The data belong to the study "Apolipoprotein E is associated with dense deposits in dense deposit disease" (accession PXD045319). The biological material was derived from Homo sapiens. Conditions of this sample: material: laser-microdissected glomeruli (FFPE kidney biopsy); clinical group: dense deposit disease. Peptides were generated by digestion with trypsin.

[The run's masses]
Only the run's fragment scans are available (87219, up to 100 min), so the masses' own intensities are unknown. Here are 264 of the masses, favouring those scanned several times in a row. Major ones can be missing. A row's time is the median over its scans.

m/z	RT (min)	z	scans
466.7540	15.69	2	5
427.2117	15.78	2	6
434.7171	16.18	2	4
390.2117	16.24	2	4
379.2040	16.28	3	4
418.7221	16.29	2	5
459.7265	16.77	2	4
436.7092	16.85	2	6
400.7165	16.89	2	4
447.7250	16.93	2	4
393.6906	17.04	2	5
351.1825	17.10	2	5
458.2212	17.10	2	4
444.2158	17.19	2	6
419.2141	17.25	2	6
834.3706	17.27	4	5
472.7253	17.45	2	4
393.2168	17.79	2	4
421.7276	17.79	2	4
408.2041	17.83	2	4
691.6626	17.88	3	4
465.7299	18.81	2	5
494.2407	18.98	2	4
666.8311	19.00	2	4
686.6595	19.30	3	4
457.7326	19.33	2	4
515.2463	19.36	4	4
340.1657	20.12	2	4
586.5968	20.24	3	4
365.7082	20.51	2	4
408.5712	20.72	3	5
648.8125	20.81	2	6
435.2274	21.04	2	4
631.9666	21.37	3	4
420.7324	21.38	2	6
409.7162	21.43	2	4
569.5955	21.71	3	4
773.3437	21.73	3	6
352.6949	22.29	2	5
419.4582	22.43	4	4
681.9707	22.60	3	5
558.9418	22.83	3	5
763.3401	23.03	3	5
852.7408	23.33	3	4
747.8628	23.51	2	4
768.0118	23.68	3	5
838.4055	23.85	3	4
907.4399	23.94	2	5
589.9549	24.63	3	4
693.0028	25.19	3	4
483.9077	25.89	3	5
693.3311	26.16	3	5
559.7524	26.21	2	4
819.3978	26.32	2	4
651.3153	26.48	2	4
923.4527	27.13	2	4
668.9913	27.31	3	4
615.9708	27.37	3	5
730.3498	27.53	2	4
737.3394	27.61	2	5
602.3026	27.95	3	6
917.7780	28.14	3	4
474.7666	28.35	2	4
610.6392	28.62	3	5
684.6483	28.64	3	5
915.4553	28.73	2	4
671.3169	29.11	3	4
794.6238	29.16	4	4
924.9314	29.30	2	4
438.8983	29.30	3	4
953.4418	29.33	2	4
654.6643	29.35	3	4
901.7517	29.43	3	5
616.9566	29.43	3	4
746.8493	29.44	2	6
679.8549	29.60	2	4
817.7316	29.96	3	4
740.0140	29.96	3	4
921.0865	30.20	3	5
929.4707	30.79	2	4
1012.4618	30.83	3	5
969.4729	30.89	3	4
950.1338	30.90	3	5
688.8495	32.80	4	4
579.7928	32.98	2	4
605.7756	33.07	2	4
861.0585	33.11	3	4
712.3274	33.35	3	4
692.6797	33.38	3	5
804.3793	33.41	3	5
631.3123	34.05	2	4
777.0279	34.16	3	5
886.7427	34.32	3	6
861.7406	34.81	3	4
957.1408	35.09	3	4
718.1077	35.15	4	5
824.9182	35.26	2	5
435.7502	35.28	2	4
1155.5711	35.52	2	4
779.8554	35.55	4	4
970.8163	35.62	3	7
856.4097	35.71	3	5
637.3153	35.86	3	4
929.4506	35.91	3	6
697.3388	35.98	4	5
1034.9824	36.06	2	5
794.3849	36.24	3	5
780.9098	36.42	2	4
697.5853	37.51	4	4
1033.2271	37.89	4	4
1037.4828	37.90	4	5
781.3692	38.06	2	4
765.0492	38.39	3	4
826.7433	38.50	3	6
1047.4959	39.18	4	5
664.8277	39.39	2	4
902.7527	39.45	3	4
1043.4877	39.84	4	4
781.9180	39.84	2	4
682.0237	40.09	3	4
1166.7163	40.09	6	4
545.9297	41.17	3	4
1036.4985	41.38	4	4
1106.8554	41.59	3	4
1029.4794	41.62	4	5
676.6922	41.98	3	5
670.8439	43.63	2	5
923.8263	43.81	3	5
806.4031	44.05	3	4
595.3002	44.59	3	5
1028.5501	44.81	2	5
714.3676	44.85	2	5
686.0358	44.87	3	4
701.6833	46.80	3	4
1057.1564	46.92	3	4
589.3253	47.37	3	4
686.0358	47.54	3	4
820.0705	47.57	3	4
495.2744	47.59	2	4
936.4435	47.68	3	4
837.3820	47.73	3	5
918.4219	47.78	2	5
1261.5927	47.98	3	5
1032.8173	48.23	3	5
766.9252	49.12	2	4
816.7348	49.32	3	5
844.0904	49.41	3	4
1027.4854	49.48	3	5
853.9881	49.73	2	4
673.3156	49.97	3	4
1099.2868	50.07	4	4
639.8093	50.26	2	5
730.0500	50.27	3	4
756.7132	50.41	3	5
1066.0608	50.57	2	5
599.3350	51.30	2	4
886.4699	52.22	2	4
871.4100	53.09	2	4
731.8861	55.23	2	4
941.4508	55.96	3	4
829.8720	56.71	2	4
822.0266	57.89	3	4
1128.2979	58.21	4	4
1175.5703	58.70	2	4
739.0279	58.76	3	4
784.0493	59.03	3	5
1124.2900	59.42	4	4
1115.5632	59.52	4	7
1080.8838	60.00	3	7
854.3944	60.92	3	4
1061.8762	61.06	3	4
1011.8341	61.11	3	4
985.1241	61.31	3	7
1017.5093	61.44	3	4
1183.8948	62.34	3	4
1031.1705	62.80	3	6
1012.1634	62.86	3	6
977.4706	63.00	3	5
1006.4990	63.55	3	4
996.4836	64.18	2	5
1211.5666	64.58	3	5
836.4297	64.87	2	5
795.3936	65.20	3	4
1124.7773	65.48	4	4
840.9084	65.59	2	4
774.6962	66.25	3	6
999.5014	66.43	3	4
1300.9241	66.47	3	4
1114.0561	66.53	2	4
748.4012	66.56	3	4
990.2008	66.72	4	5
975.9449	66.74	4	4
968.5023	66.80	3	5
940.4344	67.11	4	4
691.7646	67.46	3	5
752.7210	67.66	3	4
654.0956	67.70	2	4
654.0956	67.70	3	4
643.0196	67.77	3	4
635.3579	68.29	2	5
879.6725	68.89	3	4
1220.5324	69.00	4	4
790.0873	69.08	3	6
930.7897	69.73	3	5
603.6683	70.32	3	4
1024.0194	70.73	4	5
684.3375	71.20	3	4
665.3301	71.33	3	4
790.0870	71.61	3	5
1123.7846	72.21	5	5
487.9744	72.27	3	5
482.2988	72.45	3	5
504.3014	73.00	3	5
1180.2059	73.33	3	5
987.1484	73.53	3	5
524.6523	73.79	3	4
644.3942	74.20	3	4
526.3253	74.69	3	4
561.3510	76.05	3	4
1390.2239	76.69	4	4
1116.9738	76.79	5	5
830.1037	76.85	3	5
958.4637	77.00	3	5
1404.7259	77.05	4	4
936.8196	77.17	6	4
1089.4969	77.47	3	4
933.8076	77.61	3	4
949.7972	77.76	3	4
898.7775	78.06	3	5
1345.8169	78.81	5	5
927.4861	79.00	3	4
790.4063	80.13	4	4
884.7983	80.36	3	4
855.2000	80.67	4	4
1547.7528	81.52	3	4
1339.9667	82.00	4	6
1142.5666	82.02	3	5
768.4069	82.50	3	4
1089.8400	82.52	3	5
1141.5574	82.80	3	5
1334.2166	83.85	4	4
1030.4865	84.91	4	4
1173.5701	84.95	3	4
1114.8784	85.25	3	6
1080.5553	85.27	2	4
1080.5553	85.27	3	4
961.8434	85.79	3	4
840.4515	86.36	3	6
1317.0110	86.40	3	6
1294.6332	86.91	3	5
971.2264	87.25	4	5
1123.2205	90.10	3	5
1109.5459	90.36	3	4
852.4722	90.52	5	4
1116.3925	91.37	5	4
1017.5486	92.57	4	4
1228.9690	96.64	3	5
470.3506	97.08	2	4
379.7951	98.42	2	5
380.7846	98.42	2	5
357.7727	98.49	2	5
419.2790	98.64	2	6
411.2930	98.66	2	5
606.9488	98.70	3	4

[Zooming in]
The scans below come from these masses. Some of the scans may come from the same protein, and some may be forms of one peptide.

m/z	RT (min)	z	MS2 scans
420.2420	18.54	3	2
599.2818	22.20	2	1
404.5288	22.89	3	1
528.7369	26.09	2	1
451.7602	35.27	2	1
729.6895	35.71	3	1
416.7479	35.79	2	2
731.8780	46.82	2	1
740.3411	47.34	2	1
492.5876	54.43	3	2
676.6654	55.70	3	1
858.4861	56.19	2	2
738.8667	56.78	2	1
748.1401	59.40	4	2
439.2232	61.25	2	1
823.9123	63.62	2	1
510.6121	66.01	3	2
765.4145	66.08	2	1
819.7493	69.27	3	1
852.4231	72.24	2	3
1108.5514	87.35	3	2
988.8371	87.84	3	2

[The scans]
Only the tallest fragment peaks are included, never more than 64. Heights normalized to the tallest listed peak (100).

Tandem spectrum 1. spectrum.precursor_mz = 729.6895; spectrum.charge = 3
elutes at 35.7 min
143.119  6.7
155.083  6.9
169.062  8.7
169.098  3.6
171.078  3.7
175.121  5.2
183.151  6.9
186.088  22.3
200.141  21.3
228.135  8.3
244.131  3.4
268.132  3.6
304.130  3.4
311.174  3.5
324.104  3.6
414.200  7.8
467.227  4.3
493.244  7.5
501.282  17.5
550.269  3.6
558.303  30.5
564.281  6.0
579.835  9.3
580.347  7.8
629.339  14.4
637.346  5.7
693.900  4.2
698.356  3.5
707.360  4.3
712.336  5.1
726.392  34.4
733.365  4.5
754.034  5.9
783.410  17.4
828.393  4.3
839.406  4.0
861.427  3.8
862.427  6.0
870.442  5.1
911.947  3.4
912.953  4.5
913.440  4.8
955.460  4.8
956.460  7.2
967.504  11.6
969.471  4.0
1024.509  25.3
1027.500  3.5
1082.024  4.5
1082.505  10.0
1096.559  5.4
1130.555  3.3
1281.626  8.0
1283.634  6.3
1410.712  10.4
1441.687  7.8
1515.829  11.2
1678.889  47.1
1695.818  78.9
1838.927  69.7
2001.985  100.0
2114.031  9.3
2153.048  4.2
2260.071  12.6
Potential peptides:
1. GQYC[Carbamidomethyl]YELDEKAVRPGYPK[Methyl] (outside chance)
2. GQYC[Carbamidomethyl]YELDEK[Methyl]AVRPGYPK (outside chance)
Annotated peaks (top candidate): y16 (2001.985), y15 (1838.927), y14 (1678.889), y5-NH3 (558.303), b2 (186.088), y13 (1515.829), y10++ (579.835), b2-NH3 (169.062), b16-H2O++ (956.460), y1-H2O (143.119), y11++ (637.346), y12++ (693.900)

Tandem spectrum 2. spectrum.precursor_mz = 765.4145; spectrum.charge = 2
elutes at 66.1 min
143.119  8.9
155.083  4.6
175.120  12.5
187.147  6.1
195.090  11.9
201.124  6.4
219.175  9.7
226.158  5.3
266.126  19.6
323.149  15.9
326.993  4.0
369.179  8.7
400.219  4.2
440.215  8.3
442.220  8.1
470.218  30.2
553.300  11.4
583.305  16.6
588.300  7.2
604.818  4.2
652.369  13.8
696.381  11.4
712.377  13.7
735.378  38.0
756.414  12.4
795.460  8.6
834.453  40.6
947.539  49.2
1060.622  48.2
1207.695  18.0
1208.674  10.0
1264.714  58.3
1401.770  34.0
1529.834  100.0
Potential peptides:
1. AGHGFLLVFAINDR (secure)
Annotated peaks: precursor (1529.834), y11 (1264.714), y8 (947.539), y9 (1060.622), y7 (834.453), y6 (735.378), y12 (1401.770), b5 (470.218), b3 (266.126), y10 (1207.695), b6 (583.305), b4 (323.149), y1 (175.120), precursor-H2O++ (756.414), int(GH) (195.090), b7 (696.381), b8 (795.460), a5 (442.220)

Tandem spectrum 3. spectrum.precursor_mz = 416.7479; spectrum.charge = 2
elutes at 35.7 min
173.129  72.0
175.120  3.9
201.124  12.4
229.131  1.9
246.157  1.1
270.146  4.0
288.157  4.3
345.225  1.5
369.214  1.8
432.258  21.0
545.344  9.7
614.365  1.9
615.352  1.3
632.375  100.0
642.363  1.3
Potential peptides:
1. SISISVAR (secure)
Annotated peaks: y6 (632.375), a2 (173.129), y4 (432.258), b2 (201.124), y5 (545.344), b3 (288.157), b3-H2O (270.146), y1 (175.120), y2-NH3 (229.131), y6-H2O (614.365), y3 (345.225), y6-NH3 (615.352), y2 (246.157)

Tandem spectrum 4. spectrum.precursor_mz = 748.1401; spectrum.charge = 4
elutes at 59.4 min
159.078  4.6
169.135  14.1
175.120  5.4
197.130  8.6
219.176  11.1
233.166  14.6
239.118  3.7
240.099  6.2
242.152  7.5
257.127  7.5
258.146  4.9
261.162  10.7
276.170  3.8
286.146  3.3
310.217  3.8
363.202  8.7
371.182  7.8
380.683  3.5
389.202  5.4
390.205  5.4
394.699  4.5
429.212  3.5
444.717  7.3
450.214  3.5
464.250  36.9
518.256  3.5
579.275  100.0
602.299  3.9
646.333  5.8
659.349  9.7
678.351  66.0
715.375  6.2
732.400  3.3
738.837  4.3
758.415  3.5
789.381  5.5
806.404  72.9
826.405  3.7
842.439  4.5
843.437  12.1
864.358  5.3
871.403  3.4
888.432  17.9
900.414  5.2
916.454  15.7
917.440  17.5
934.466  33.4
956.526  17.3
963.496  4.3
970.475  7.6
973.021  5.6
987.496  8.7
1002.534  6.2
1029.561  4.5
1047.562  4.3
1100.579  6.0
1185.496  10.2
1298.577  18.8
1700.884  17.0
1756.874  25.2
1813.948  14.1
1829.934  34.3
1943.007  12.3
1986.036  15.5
Potential peptides:
1. FLEQQNQVLQTK[Carbamidomethyl]WELLQQVDTSTR (uncertain)
2. FLEQQNQVLQTKWE[Carbamidomethyl]LLQQVDTSTR (outside chance)
Annotated peaks (top candidate): y5 (579.275), y7 (806.404), y6 (678.351), y4 (464.250), b14 (1829.934), y8 (934.466), b7 (888.432), y8-NH3 (917.440), b13 (1700.884), y8-H2O (916.454), y16-NH3 (1986.036), a2 (233.166), b15 (1943.007), b2 (261.162), b8 (987.496), y3 (363.202), b8-NH3 (970.475), int(QQ) (257.127), int(LQ) (242.152), b9 (1100.579), y7-NH3 (789.381), b3 (390.205), y1 (175.120), y7-H2O++ (394.699), b13-NH3++ (842.439), y9 (1047.562), b15-NH3++ (963.496), int(TK[Carbamidomethyl]WE) (602.299), y2 (276.170), b7-NH3 (871.403)

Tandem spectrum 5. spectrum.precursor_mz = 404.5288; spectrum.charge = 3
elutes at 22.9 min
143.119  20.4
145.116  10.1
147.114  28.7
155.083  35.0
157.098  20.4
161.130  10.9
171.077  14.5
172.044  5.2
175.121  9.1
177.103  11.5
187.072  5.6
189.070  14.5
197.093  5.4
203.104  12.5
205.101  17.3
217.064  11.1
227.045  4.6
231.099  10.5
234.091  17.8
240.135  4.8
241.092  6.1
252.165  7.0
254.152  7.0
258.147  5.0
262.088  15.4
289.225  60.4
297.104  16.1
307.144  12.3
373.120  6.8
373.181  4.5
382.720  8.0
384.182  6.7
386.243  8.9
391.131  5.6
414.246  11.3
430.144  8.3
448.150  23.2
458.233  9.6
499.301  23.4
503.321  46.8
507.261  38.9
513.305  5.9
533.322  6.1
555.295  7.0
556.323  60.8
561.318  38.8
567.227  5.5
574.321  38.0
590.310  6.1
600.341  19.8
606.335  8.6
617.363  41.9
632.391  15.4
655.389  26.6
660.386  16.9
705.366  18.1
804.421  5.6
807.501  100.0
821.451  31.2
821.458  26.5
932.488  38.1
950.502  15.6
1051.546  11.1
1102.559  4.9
Potential peptides:
1. C[Carbamidomethyl]TEGFNVDK[Methyl]K (favoured)
2. C[Carbamidomethyl]TEGFNVDKK[Methyl] (outside chance)
Annotated peaks (top candidate): y2 (289.225), y4 (503.321), y5 (617.363), y8-H2O (932.488), y7 (821.451), y1 (147.114), b4 (448.150), y5-NH3 (600.341), a2 (234.091), y8 (950.502), b2 (262.088), y9 (1051.546), y2++ (145.116), y3-H2O (386.243), b4-H2O (430.144), y6++ (382.720), y4++ (252.165), b3-H2O (373.120), y7-NH3 (804.421), b3 (391.131)

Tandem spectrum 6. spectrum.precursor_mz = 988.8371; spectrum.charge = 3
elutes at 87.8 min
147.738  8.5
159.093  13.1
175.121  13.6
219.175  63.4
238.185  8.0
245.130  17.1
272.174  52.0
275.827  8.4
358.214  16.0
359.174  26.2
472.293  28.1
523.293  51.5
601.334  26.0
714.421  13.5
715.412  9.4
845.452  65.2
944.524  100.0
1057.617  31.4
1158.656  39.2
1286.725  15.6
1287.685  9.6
Potential peptides:
1. AGMVSTGLIQNGDWTFQTLVMLETVPR (probable)
Annotated peaks: y8 (944.524), y7 (845.452), y2 (272.174), y10 (1158.656), y9 (1057.617), y4 (472.293), b4 (359.174), y5 (601.334), y11 (1286.725), y1 (175.121), y6 (714.421), W immonium (159.093)

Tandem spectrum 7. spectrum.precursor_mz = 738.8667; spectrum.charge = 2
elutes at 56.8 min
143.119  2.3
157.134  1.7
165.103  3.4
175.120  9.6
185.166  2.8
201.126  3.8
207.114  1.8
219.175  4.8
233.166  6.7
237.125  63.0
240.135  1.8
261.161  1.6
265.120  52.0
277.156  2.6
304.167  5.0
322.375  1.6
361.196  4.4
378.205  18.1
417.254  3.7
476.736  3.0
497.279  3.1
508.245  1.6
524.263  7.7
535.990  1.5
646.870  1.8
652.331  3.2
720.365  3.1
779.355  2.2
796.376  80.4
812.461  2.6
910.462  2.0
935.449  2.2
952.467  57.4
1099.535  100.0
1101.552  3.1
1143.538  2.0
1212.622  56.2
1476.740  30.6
Potential peptides:
1. TYLFK[Formyl]GSQYWR (probable)
Annotated peaks: y8 (1099.535), y6 (796.376), a2 (237.125), y7 (952.467), y9 (1212.622), b2 (265.120), precursor (1476.740), b3 (378.205), y1 (175.120), y3 (524.263), int(LF-CO) (233.166), int(FK[Formyl]) (304.167), y2 (361.196), int(LFK[Formyl]) (417.254), y4 (652.331), b6-H2O (720.365), y7++ (476.736), int(YL) (277.156), y6-NH3 (779.355), int(LF) (261.161)

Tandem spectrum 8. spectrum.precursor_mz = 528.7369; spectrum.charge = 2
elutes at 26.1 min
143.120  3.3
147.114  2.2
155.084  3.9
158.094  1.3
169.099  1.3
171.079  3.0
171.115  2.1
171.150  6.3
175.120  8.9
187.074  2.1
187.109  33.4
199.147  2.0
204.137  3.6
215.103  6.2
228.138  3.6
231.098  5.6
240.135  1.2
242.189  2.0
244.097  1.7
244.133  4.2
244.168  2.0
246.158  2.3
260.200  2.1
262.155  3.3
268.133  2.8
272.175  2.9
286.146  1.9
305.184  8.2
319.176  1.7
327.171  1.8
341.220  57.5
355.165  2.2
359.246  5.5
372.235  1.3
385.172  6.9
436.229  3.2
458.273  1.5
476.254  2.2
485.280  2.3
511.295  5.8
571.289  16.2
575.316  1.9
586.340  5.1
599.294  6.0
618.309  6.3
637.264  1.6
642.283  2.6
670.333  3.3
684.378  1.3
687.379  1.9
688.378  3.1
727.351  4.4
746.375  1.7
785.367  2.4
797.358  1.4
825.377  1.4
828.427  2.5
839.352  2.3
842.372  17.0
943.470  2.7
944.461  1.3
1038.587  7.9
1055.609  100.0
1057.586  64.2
Potential peptides:
1. DVDGAYMTK[Carbamidomethyl] (favoured)
Annotated peaks: a2 (187.109), y7 (842.372), y2 (305.184), b2 (215.103), y4 (599.294), y6 (727.351), y1 (204.137), y5 (670.333), y3 (436.229)

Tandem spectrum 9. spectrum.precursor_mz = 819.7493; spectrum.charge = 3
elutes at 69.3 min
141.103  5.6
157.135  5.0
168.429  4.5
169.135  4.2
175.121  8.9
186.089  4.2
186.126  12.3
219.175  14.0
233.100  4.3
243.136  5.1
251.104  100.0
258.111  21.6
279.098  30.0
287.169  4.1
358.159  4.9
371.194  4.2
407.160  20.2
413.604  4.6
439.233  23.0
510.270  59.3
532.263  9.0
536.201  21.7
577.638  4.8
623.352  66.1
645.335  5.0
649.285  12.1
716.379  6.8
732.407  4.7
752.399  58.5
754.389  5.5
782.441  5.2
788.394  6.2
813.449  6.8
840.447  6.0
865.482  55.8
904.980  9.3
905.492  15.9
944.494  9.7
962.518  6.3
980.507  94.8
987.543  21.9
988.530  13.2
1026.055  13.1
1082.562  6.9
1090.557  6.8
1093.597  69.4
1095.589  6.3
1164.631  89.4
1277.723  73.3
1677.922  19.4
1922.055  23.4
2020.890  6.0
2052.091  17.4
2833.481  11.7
Potential peptides:
1. DYQELMNTK[Carbamidomethyl]LALDLEIATYR (favoured)
Annotated peaks: a2 (251.104), y8 (980.507), y10 (1164.631), y11 (1277.723), y9 (1093.597), y5 (623.352), y4 (510.270), y6 (752.399), y7 (865.482), b2 (279.098), y16 (1922.055), y3 (439.233), b4 (536.201), int(QE) (258.111), b3 (407.160), y14 (1677.922), y17++ (1026.055), b5 (649.285), y15++ (904.980), y1 (175.121), y13++ (782.441), int(EL) (243.136), int(QEL) (371.194)

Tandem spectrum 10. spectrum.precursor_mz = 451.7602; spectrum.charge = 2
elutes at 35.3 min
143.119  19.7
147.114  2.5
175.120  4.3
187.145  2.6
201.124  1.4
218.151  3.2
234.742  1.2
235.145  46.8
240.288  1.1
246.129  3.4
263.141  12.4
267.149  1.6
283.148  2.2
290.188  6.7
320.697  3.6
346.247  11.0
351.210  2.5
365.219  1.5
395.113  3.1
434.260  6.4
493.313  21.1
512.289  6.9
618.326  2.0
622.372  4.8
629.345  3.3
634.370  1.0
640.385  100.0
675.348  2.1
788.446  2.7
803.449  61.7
Potential peptides:
1. VYFFKGK[Methyl] (favoured)
2. VYFFK[Methyl]GK (outside chance)
Annotated peaks (top candidate): y5 (640.385), y6 (803.449), a2 (235.145), y4 (493.313), y1-H2O (143.119), b2 (263.141), y3 (346.247), y5++ (320.697), y2 (218.151), y2-NH3 (201.124)

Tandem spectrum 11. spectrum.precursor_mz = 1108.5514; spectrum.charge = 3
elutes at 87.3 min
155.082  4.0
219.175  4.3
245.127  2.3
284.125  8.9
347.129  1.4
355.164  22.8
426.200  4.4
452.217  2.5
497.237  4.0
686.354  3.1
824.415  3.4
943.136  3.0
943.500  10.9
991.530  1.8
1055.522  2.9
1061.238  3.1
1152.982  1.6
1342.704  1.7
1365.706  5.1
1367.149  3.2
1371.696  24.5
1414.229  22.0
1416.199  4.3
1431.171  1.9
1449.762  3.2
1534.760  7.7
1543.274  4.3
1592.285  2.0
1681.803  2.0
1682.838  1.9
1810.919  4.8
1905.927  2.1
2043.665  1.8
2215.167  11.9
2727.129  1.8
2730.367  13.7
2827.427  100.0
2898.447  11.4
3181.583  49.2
Potential peptides:
1. AAPGEAPPELLC[Carbamidomethyl]LVSHFYPSGGLEVEWELR (probable)
Annotated peaks: y24 (2827.427), y28 (3181.583), y12 (1371.696), int(APGE) (355.164), y24++ (1414.229), y23 (2730.367), y25 (2898.447), int(PGE) (284.125), y13 (1534.760), b5 (426.200), int(PG) (155.082), b6 (497.237), y12++ (686.354), int(PGEAP) (452.217), y16 (1905.927)

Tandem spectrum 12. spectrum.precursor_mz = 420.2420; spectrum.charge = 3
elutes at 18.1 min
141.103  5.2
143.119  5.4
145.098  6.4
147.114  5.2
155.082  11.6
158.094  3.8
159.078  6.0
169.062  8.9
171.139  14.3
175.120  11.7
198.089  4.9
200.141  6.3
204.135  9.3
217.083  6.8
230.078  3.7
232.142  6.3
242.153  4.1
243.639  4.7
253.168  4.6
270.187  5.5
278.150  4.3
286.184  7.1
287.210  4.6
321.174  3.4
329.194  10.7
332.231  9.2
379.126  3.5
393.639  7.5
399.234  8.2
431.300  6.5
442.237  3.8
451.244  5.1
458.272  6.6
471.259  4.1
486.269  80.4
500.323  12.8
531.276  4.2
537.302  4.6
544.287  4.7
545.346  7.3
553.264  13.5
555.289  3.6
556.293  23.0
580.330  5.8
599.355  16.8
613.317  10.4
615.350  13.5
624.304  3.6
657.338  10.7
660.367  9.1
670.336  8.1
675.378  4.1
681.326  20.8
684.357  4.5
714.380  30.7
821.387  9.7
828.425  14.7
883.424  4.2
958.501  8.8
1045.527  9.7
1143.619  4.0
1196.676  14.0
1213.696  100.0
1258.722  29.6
Potential peptides:
1. LRSEIDNVK[Carbamidomethyl]K (favoured)
2. LRSEIDNVKK[Carbamidomethyl] (outside chance)
Annotated peaks (top candidate): b4 (486.269), b6 (714.380), precursor (1258.722), b5 (599.355), b7 (828.425), y2 (332.231), y5 (660.367), int(NVK[Carbamidomethyl]) (399.234), y4 (545.346), a4 (458.272), y3 (431.300), y1 (147.114), b4++ (243.639), b2-NH3 (253.168)

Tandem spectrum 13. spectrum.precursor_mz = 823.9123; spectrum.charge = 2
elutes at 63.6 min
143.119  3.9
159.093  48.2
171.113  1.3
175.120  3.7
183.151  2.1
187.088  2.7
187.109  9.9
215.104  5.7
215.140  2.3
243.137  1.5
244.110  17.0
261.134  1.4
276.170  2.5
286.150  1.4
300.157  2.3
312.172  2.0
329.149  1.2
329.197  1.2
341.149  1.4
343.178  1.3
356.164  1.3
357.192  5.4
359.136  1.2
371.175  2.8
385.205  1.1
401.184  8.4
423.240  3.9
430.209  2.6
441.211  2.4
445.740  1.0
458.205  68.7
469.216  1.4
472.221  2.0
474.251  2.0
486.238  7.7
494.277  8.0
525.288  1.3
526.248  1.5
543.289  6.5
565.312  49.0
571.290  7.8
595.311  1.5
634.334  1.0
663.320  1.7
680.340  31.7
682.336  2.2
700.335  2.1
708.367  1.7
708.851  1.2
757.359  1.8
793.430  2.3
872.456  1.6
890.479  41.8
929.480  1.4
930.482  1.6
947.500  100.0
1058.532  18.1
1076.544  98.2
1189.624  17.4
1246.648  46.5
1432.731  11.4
Potential peptides:
1. DVWGIEGPIDAAFTR (secure)
Annotated peaks: y9 (947.500), y10 (1076.544), b4 (458.205), y5 (565.312), W immonium (159.093), y12 (1246.648), y8 (890.479), y6 (680.340), y10-H2O (1058.532), y11 (1189.624), int(WG) (244.110), y13 (1432.731), a2 (187.109), b3 (401.184), y4 (494.277), b5 (571.290), int(WGIE) (486.238), b2 (215.104), int(WGI) (357.192), y3 (423.240), int(GI-CO) (143.119), y1 (175.120), a4 (430.209), y2 (276.170), y7 (793.430), int(GIE) (300.157), int(IE-CO) (215.140), b6 (700.335), y9++ (474.251), b7 (757.359), y6-NH3 (663.320), y9-NH3 (930.482), y8-H2O (872.456), y11++ (595.311), int(IE) (243.137), y9-H2O (929.480), int(GI) (171.113), int(VWG) (343.178), y8++ (445.740)

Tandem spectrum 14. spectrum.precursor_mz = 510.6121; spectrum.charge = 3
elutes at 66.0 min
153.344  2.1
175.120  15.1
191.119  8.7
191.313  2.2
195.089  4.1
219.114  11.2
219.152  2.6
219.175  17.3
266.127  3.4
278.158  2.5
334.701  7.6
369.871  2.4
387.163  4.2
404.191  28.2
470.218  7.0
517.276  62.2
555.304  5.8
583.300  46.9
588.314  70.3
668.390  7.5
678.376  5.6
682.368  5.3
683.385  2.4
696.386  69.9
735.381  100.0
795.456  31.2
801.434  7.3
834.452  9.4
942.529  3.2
Same neutral mass as scan 2, in a different charge state and at about the same time. Shared peaks include scan 2's b3, b5, b6, b7, b8, y1, y6 and y7.
Potential peptides:
1. AGHGFLLVFAINDR (secure)
Annotated peaks: y6 (735.381), y5 (588.314), b7 (696.386), y4 (517.276), b6 (583.300), b8 (795.456), y3 (404.191), y1 (175.120), int(FA) (219.114), y7 (834.452), int(FA-CO) (191.119), a7 (668.390), b5 (470.218), a6 (555.304), b7-H2O (678.376), y3-NH3 (387.163), int(GH) (195.089), b3 (266.127), b9 (942.529)

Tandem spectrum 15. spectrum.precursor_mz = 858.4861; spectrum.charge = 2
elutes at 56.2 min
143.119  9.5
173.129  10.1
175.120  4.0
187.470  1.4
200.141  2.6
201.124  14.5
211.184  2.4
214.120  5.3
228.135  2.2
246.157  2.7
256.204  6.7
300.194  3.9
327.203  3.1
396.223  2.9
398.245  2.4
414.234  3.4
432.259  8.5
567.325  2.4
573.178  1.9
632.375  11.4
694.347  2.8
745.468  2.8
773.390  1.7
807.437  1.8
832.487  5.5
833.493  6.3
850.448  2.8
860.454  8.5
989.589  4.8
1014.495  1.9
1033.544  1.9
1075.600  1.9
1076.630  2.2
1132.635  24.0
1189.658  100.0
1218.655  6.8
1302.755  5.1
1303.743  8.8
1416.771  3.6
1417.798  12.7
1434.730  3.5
Compared with scan 3, the neutral mass is about 883.48 Da heavier. Shared peaks include that scan's b2, y1, y2, y4 and y6.
Potential peptides:
1. SLVNLGGSK[Formyl]SISISVAR (probable)
Annotated peaks: y12 (1189.658), y11 (1132.635), b2 (201.124), y6 (632.375), a2 (173.129), y4 (432.259), y8 (832.487), int(VN) (214.120), y13 (1302.755), y1 (175.120), b3 (300.194), y14 (1416.771), b4 (414.234), int(LVN) (327.203), b4-H2O (396.223), y7 (745.468), y2 (246.157), int(NL-CO) (200.141), b6-NH3 (567.325), int(NL) (228.135), y10 (1075.600)

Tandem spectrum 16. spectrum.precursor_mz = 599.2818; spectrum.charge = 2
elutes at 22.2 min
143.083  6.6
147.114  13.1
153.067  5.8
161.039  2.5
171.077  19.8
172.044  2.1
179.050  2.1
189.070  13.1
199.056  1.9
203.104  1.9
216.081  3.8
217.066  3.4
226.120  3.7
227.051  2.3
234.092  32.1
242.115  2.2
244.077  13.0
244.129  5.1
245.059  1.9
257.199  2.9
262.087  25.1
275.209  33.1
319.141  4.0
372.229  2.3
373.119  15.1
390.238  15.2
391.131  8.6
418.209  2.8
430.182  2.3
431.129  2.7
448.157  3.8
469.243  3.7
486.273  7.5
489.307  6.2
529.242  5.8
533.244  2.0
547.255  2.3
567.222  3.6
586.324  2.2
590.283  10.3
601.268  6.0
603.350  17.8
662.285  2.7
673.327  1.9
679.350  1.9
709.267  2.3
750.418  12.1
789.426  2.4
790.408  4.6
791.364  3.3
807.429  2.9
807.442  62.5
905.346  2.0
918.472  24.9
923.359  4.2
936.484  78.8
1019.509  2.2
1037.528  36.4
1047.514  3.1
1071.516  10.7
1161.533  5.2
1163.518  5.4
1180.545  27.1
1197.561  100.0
Potential peptides:
1. C[Carbamidomethyl]TEGFNVDKK (secure)
Annotated peaks: precursor (1197.561), y8 (936.484), y7 (807.442), y9 (1037.528), y2 (275.209), a2 (234.092), b2 (262.087), y8-H2O (918.472), y5 (603.350), y3 (390.238), b3-H2O (373.119), y1 (147.114), b2-H2O (244.077), y6 (750.418), precursor-H2O++ (590.283), b3 (391.131), y4 (489.307), int(DK) (244.129), y7-NH3 (790.408), b8 (923.359), int(GFN) (319.141), b4 (448.157), y2-H2O (257.199), int(GFNV) (418.209), y7-H2O (789.426), b6 (709.267), y3-H2O (372.229), y5-NH3 (586.324), b8-H2O (905.346)

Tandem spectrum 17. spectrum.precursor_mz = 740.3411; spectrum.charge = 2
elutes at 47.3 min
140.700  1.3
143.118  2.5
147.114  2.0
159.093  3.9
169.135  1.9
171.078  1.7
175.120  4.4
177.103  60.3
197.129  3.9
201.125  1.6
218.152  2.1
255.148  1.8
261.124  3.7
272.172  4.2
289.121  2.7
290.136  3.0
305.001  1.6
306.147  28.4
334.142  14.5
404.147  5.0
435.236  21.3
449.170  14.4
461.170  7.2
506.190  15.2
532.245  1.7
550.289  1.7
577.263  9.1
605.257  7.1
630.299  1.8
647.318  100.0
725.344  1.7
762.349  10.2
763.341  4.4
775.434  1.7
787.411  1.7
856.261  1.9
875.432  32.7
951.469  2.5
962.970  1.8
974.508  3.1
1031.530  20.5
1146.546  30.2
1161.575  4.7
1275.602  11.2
Potential peptides:
1. [Carbamidomethyl]-FEDGVLDPDYPR (probable)
Annotated peaks: y5 (647.318), a1 (177.103), y7 (875.432), y10 (1146.546), a2 (306.147), y3 (435.236), y9 (1031.530), b4 (506.190), b2 (334.142), b3 (449.170), y11 (1275.602), y6 (762.349), a5 (577.263), b5 (605.257), y1 (175.120), y2 (272.172), int(YP) (261.124), y8 (974.508), y5-NH3 (630.299), y2-NH3 (255.148), y4-H2O (532.245)

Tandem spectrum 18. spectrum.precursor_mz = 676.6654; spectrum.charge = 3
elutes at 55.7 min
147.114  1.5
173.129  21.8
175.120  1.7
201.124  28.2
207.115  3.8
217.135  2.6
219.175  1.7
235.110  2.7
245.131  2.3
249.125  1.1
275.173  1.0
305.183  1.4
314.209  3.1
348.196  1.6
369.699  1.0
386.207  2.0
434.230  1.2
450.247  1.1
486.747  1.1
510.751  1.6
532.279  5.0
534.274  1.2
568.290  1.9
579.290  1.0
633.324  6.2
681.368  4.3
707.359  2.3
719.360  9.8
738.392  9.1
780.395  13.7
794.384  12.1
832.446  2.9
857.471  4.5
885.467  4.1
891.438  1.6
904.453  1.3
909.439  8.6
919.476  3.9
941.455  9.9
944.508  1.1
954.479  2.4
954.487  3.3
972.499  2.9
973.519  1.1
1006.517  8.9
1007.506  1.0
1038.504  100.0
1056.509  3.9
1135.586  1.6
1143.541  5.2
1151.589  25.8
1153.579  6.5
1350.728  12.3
Potential peptides:
1. QREPGLGFSFEFTEQQK (secure)
Annotated peaks: y8-H2O (1038.504), y6 (780.395), b16++ (941.455), b7 (738.392), y7 (909.439), y5 (633.324), y9 (1143.541), y4 (532.279), a8 (857.471), b6 (681.368), b8 (885.467), y8 (1056.509), int(FS-CO) (207.115), b9 (972.499), int(FS) (235.110), b9-H2O (954.479), y3-NH3 (386.207), b5 (568.290), y7-H2O (891.438), y1 (147.114), b8-H2O++ (434.230), a9 (944.508), int(FT) (249.125), b9++ (486.747), b7++ (369.699), y2 (275.173)
Looks chimeric with: TVLPFSQEFQR (2+, m/z 676.35): y1 (175.120), b2 (201.124), b3 (314.209), y3 (450.247), y4 (579.290), y6 (794.384), y9 (1151.589)

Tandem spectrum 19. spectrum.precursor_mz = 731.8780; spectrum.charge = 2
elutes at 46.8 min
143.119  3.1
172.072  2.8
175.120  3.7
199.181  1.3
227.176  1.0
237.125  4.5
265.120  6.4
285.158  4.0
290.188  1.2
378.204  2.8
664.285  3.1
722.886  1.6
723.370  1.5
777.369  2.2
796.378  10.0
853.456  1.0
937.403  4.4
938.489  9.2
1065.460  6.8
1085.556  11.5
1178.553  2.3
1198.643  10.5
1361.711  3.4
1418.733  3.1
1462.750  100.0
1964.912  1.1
Relative to scan 7, the neutral mass is about 13.98 Da lighter. The peaks in common include that scan's b2, b3, y1 and y6. Moved by the same mass: that scan's y7 to 938.489, y8 to 1085.556, y9 to 1198.643.
Potential peptides:
1. TYLFK[Methyl]GSQYWR (probable)
Annotated peaks: precursor (1462.750), y8 (1085.556), y9 (1198.643), y6 (796.378), y7 (938.489), b2 (265.120), a2 (237.125), y1 (175.120), y10 (1361.711), b3 (378.204), precursor-NH3++ (723.370)

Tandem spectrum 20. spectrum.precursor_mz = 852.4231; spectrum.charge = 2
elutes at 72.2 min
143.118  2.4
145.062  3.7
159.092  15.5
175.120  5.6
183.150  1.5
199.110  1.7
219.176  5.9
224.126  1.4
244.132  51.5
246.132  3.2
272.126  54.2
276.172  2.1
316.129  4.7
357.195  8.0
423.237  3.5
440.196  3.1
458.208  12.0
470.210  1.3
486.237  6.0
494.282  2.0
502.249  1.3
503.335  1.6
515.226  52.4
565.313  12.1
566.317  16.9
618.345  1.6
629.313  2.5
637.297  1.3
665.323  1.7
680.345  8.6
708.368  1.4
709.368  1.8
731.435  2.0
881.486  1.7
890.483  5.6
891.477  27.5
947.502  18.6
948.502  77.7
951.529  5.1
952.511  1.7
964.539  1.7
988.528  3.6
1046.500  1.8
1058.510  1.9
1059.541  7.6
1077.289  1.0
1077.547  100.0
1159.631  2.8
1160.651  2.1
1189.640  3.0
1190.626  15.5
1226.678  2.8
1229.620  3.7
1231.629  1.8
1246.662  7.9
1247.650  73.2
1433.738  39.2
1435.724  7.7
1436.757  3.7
Against scan 13, this peptide measures about 57.02 Da heavier. Shared peaks include that scan's y3, y4, y5, y6, y8, y9, y11 and y12. Shifted by that mass: scan 13's b2 to 272.126, b3 to 458.208, b4 to 515.226.
Potential peptides:
1. [Carbamidomethyl]-DVWGIEGPIDAAFTR (favoured)
Annotated peaks: b2 (272.126), b4 (515.226), a2 (244.132), y9 (947.502), W immonium (159.092), y5 (565.313), b3 (458.208), y6 (680.345), int(WGI) (357.195), y12 (1246.662), y10-NH3 (1059.541), int(WGIE) (486.237), y8 (890.483), y1 (175.120), a1 (145.062), y12-NH3 (1229.620), y3 (423.237), b3-H2O (440.196), y11 (1189.640), y2 (276.172), y4 (494.282), y13-NH3++ (708.368)

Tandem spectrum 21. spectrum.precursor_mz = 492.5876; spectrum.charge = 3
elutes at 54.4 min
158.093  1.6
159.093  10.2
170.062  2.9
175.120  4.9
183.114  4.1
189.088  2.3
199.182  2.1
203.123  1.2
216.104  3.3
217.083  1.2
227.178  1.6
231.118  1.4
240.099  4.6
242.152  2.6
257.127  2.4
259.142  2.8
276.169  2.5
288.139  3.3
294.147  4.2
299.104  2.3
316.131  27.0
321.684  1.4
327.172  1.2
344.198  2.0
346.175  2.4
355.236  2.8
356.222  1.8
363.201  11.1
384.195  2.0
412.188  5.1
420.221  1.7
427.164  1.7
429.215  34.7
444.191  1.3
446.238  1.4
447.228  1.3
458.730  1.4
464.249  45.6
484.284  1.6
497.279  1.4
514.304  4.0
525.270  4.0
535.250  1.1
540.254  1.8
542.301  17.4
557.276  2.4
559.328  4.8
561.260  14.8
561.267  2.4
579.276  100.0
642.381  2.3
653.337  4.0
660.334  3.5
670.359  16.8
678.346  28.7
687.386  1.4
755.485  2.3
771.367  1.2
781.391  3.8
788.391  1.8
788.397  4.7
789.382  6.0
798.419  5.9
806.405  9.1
Potential peptides:
1. WELLQQVDTSTR (secure)
Annotated peaks: y5 (579.276), y4 (464.249), b3 (429.215), y6 (678.346), b2 (316.131), b4 (542.301), b5 (670.359), y5-H2O (561.260), y3 (363.201), W immonium (159.093), y7 (806.405), y7-NH3 (789.382), b6 (798.419), y1 (175.120), b5-NH3 (653.337), a4 (514.304), b6-NH3 (781.391), y6-H2O (660.334), a2 (288.139), y2-NH3 (259.142), int(LLQ) (355.236), int(LQ) (242.152), y2 (276.169), int(QQ) (257.127), y3-NH3 (346.175), int(TS) (189.088), int(LL-CO) (199.182), y7-H2O (788.391), int(ELL) (356.222), int(LL) (227.178), y1-NH3 (158.093), y4-H2O (446.238), y8-H2O++ (458.730), int(DT) (217.083)

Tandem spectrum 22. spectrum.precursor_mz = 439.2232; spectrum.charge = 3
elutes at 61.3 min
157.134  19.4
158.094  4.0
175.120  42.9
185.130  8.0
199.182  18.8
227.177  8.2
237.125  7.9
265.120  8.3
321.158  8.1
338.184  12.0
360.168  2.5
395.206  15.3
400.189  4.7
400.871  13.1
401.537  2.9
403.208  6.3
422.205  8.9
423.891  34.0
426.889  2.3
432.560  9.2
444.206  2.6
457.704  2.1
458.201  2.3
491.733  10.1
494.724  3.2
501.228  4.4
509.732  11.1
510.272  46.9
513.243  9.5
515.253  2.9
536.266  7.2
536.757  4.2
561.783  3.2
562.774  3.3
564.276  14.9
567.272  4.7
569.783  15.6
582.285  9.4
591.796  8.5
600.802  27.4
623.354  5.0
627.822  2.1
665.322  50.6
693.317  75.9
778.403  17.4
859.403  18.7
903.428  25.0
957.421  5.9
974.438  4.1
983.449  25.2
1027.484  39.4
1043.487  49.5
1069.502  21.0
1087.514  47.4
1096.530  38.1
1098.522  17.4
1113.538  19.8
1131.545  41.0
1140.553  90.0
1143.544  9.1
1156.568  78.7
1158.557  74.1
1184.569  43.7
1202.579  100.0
Potential peptides:
1. LALDIEIATYR, carrying a calcium ion in place of two protons (+37.947 Da) at an undetermined site (uncertain)
2. LALDLEIATYR with a calcium ion in place of two protons (+37.947 Da) (unlocalised) (uncertain)
Annotated peaks (top candidate): y10 (1202.579), b6 (693.317), a6 (665.322), y4 (510.272), y10-H2O (1184.569), y1 (175.120), y9 (1131.545), y7 (903.428), y9-H2O (1113.538), a2 (157.134), y2 (338.184), y8++ (509.732), y3-NH3 (422.205), y2-NH3 (321.158), b2 (185.130), y5 (623.354), y1-NH3 (158.094)

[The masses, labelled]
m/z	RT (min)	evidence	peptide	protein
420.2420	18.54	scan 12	LRSEIDNVK[Carbamidomethyl]K (uncertain)	KRT1 (or a close relative), a contaminant, if the peptide is right
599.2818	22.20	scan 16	C[Carbamidomethyl]TEGFNVDKK	VTN
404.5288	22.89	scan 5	C[Carbamidomethyl]TEGFNVDK[Methyl]K (site uncertain)	VTN
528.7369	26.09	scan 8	DVDGAYMTK[Carbamidomethyl] (uncertain)	KRT1 (or a close relative), a contaminant, if the peptide is right
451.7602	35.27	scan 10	VYFFKGK[Methyl] (uncertain)	VTN (or a close relative), if the peptide is right
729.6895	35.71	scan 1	GQYC[Carbamidomethyl]YELDEKAVRPGYPK[Methyl] (only a guess)	VTN, if the peptide is right
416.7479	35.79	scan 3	SISISVAR	KRT1 (or a close relative), a contaminant
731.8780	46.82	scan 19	TYLFK[Methyl]GSQYWR	VTN
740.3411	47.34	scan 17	[Carbamidomethyl]-FEDGVLDPDYPR	VTN
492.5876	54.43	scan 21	WELLQQVDTSTR	KRT1 (or a close relative), a contaminant
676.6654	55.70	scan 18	QREPGLGFSFEFTEQQK	ACADM
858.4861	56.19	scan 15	SLVNLGGSK[Formyl]SISISVAR	KRT1 (or a close relative), a contaminant
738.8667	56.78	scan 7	TYLFK[Formyl]GSQYWR	VTN
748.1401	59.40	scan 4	FLEQQNQVLQTK[Carbamidomethyl]WELLQQVDTSTR (uncertain)	KRT1 (or a close relative), a contaminant, if the peptide is right
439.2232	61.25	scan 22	LALDIEIATYR + a calcium ion in place of two protons (+37.947 Da) (site open) (I or L uncertain)	KRT1 (or a close relative), a contaminant
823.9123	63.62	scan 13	DVWGIEGPIDAAFTR	VTN
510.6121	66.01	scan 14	AGHGFLLVFAINDR	RRAS
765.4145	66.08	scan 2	AGHGFLLVFAINDR	RRAS
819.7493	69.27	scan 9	DYQELMNTK[Carbamidomethyl]LALDLEIATYR (uncertain)	KRT1 (or a close relative), a contaminant, if the peptide is right
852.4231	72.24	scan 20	[Carbamidomethyl]-DVWGIEGPIDAAFTR (uncertain)	VTN, if the peptide is right
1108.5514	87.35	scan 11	AAPGEAPPELLC[Carbamidomethyl]LVSHFYPSGGLEVEWELR	TAPBP
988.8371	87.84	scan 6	AGMVSTGLIQNGDWTFQTLVMLETVPR	HLA-DRB1

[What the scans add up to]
- Scans 3, 15, 21 and 22: 4 peptides of Keratin, type II cytoskeletal 1 (KRT1, P04264), a common contaminant. These scans cover residues 66-82, 212-223 and 473-483 of its 644 residues. 1 of the peptides could also come from a close relative. Scans 4, 8, 9 and 12 may belong here too.
- Scans 5, 7, 13, 16, 17 and 19: 4 peptides of Vitronectin (VTN, P04004). These scans cover residues 28-37, 198-212 and 219-241 of its 478 residues. Scans 1, 10 and 20 may belong here too.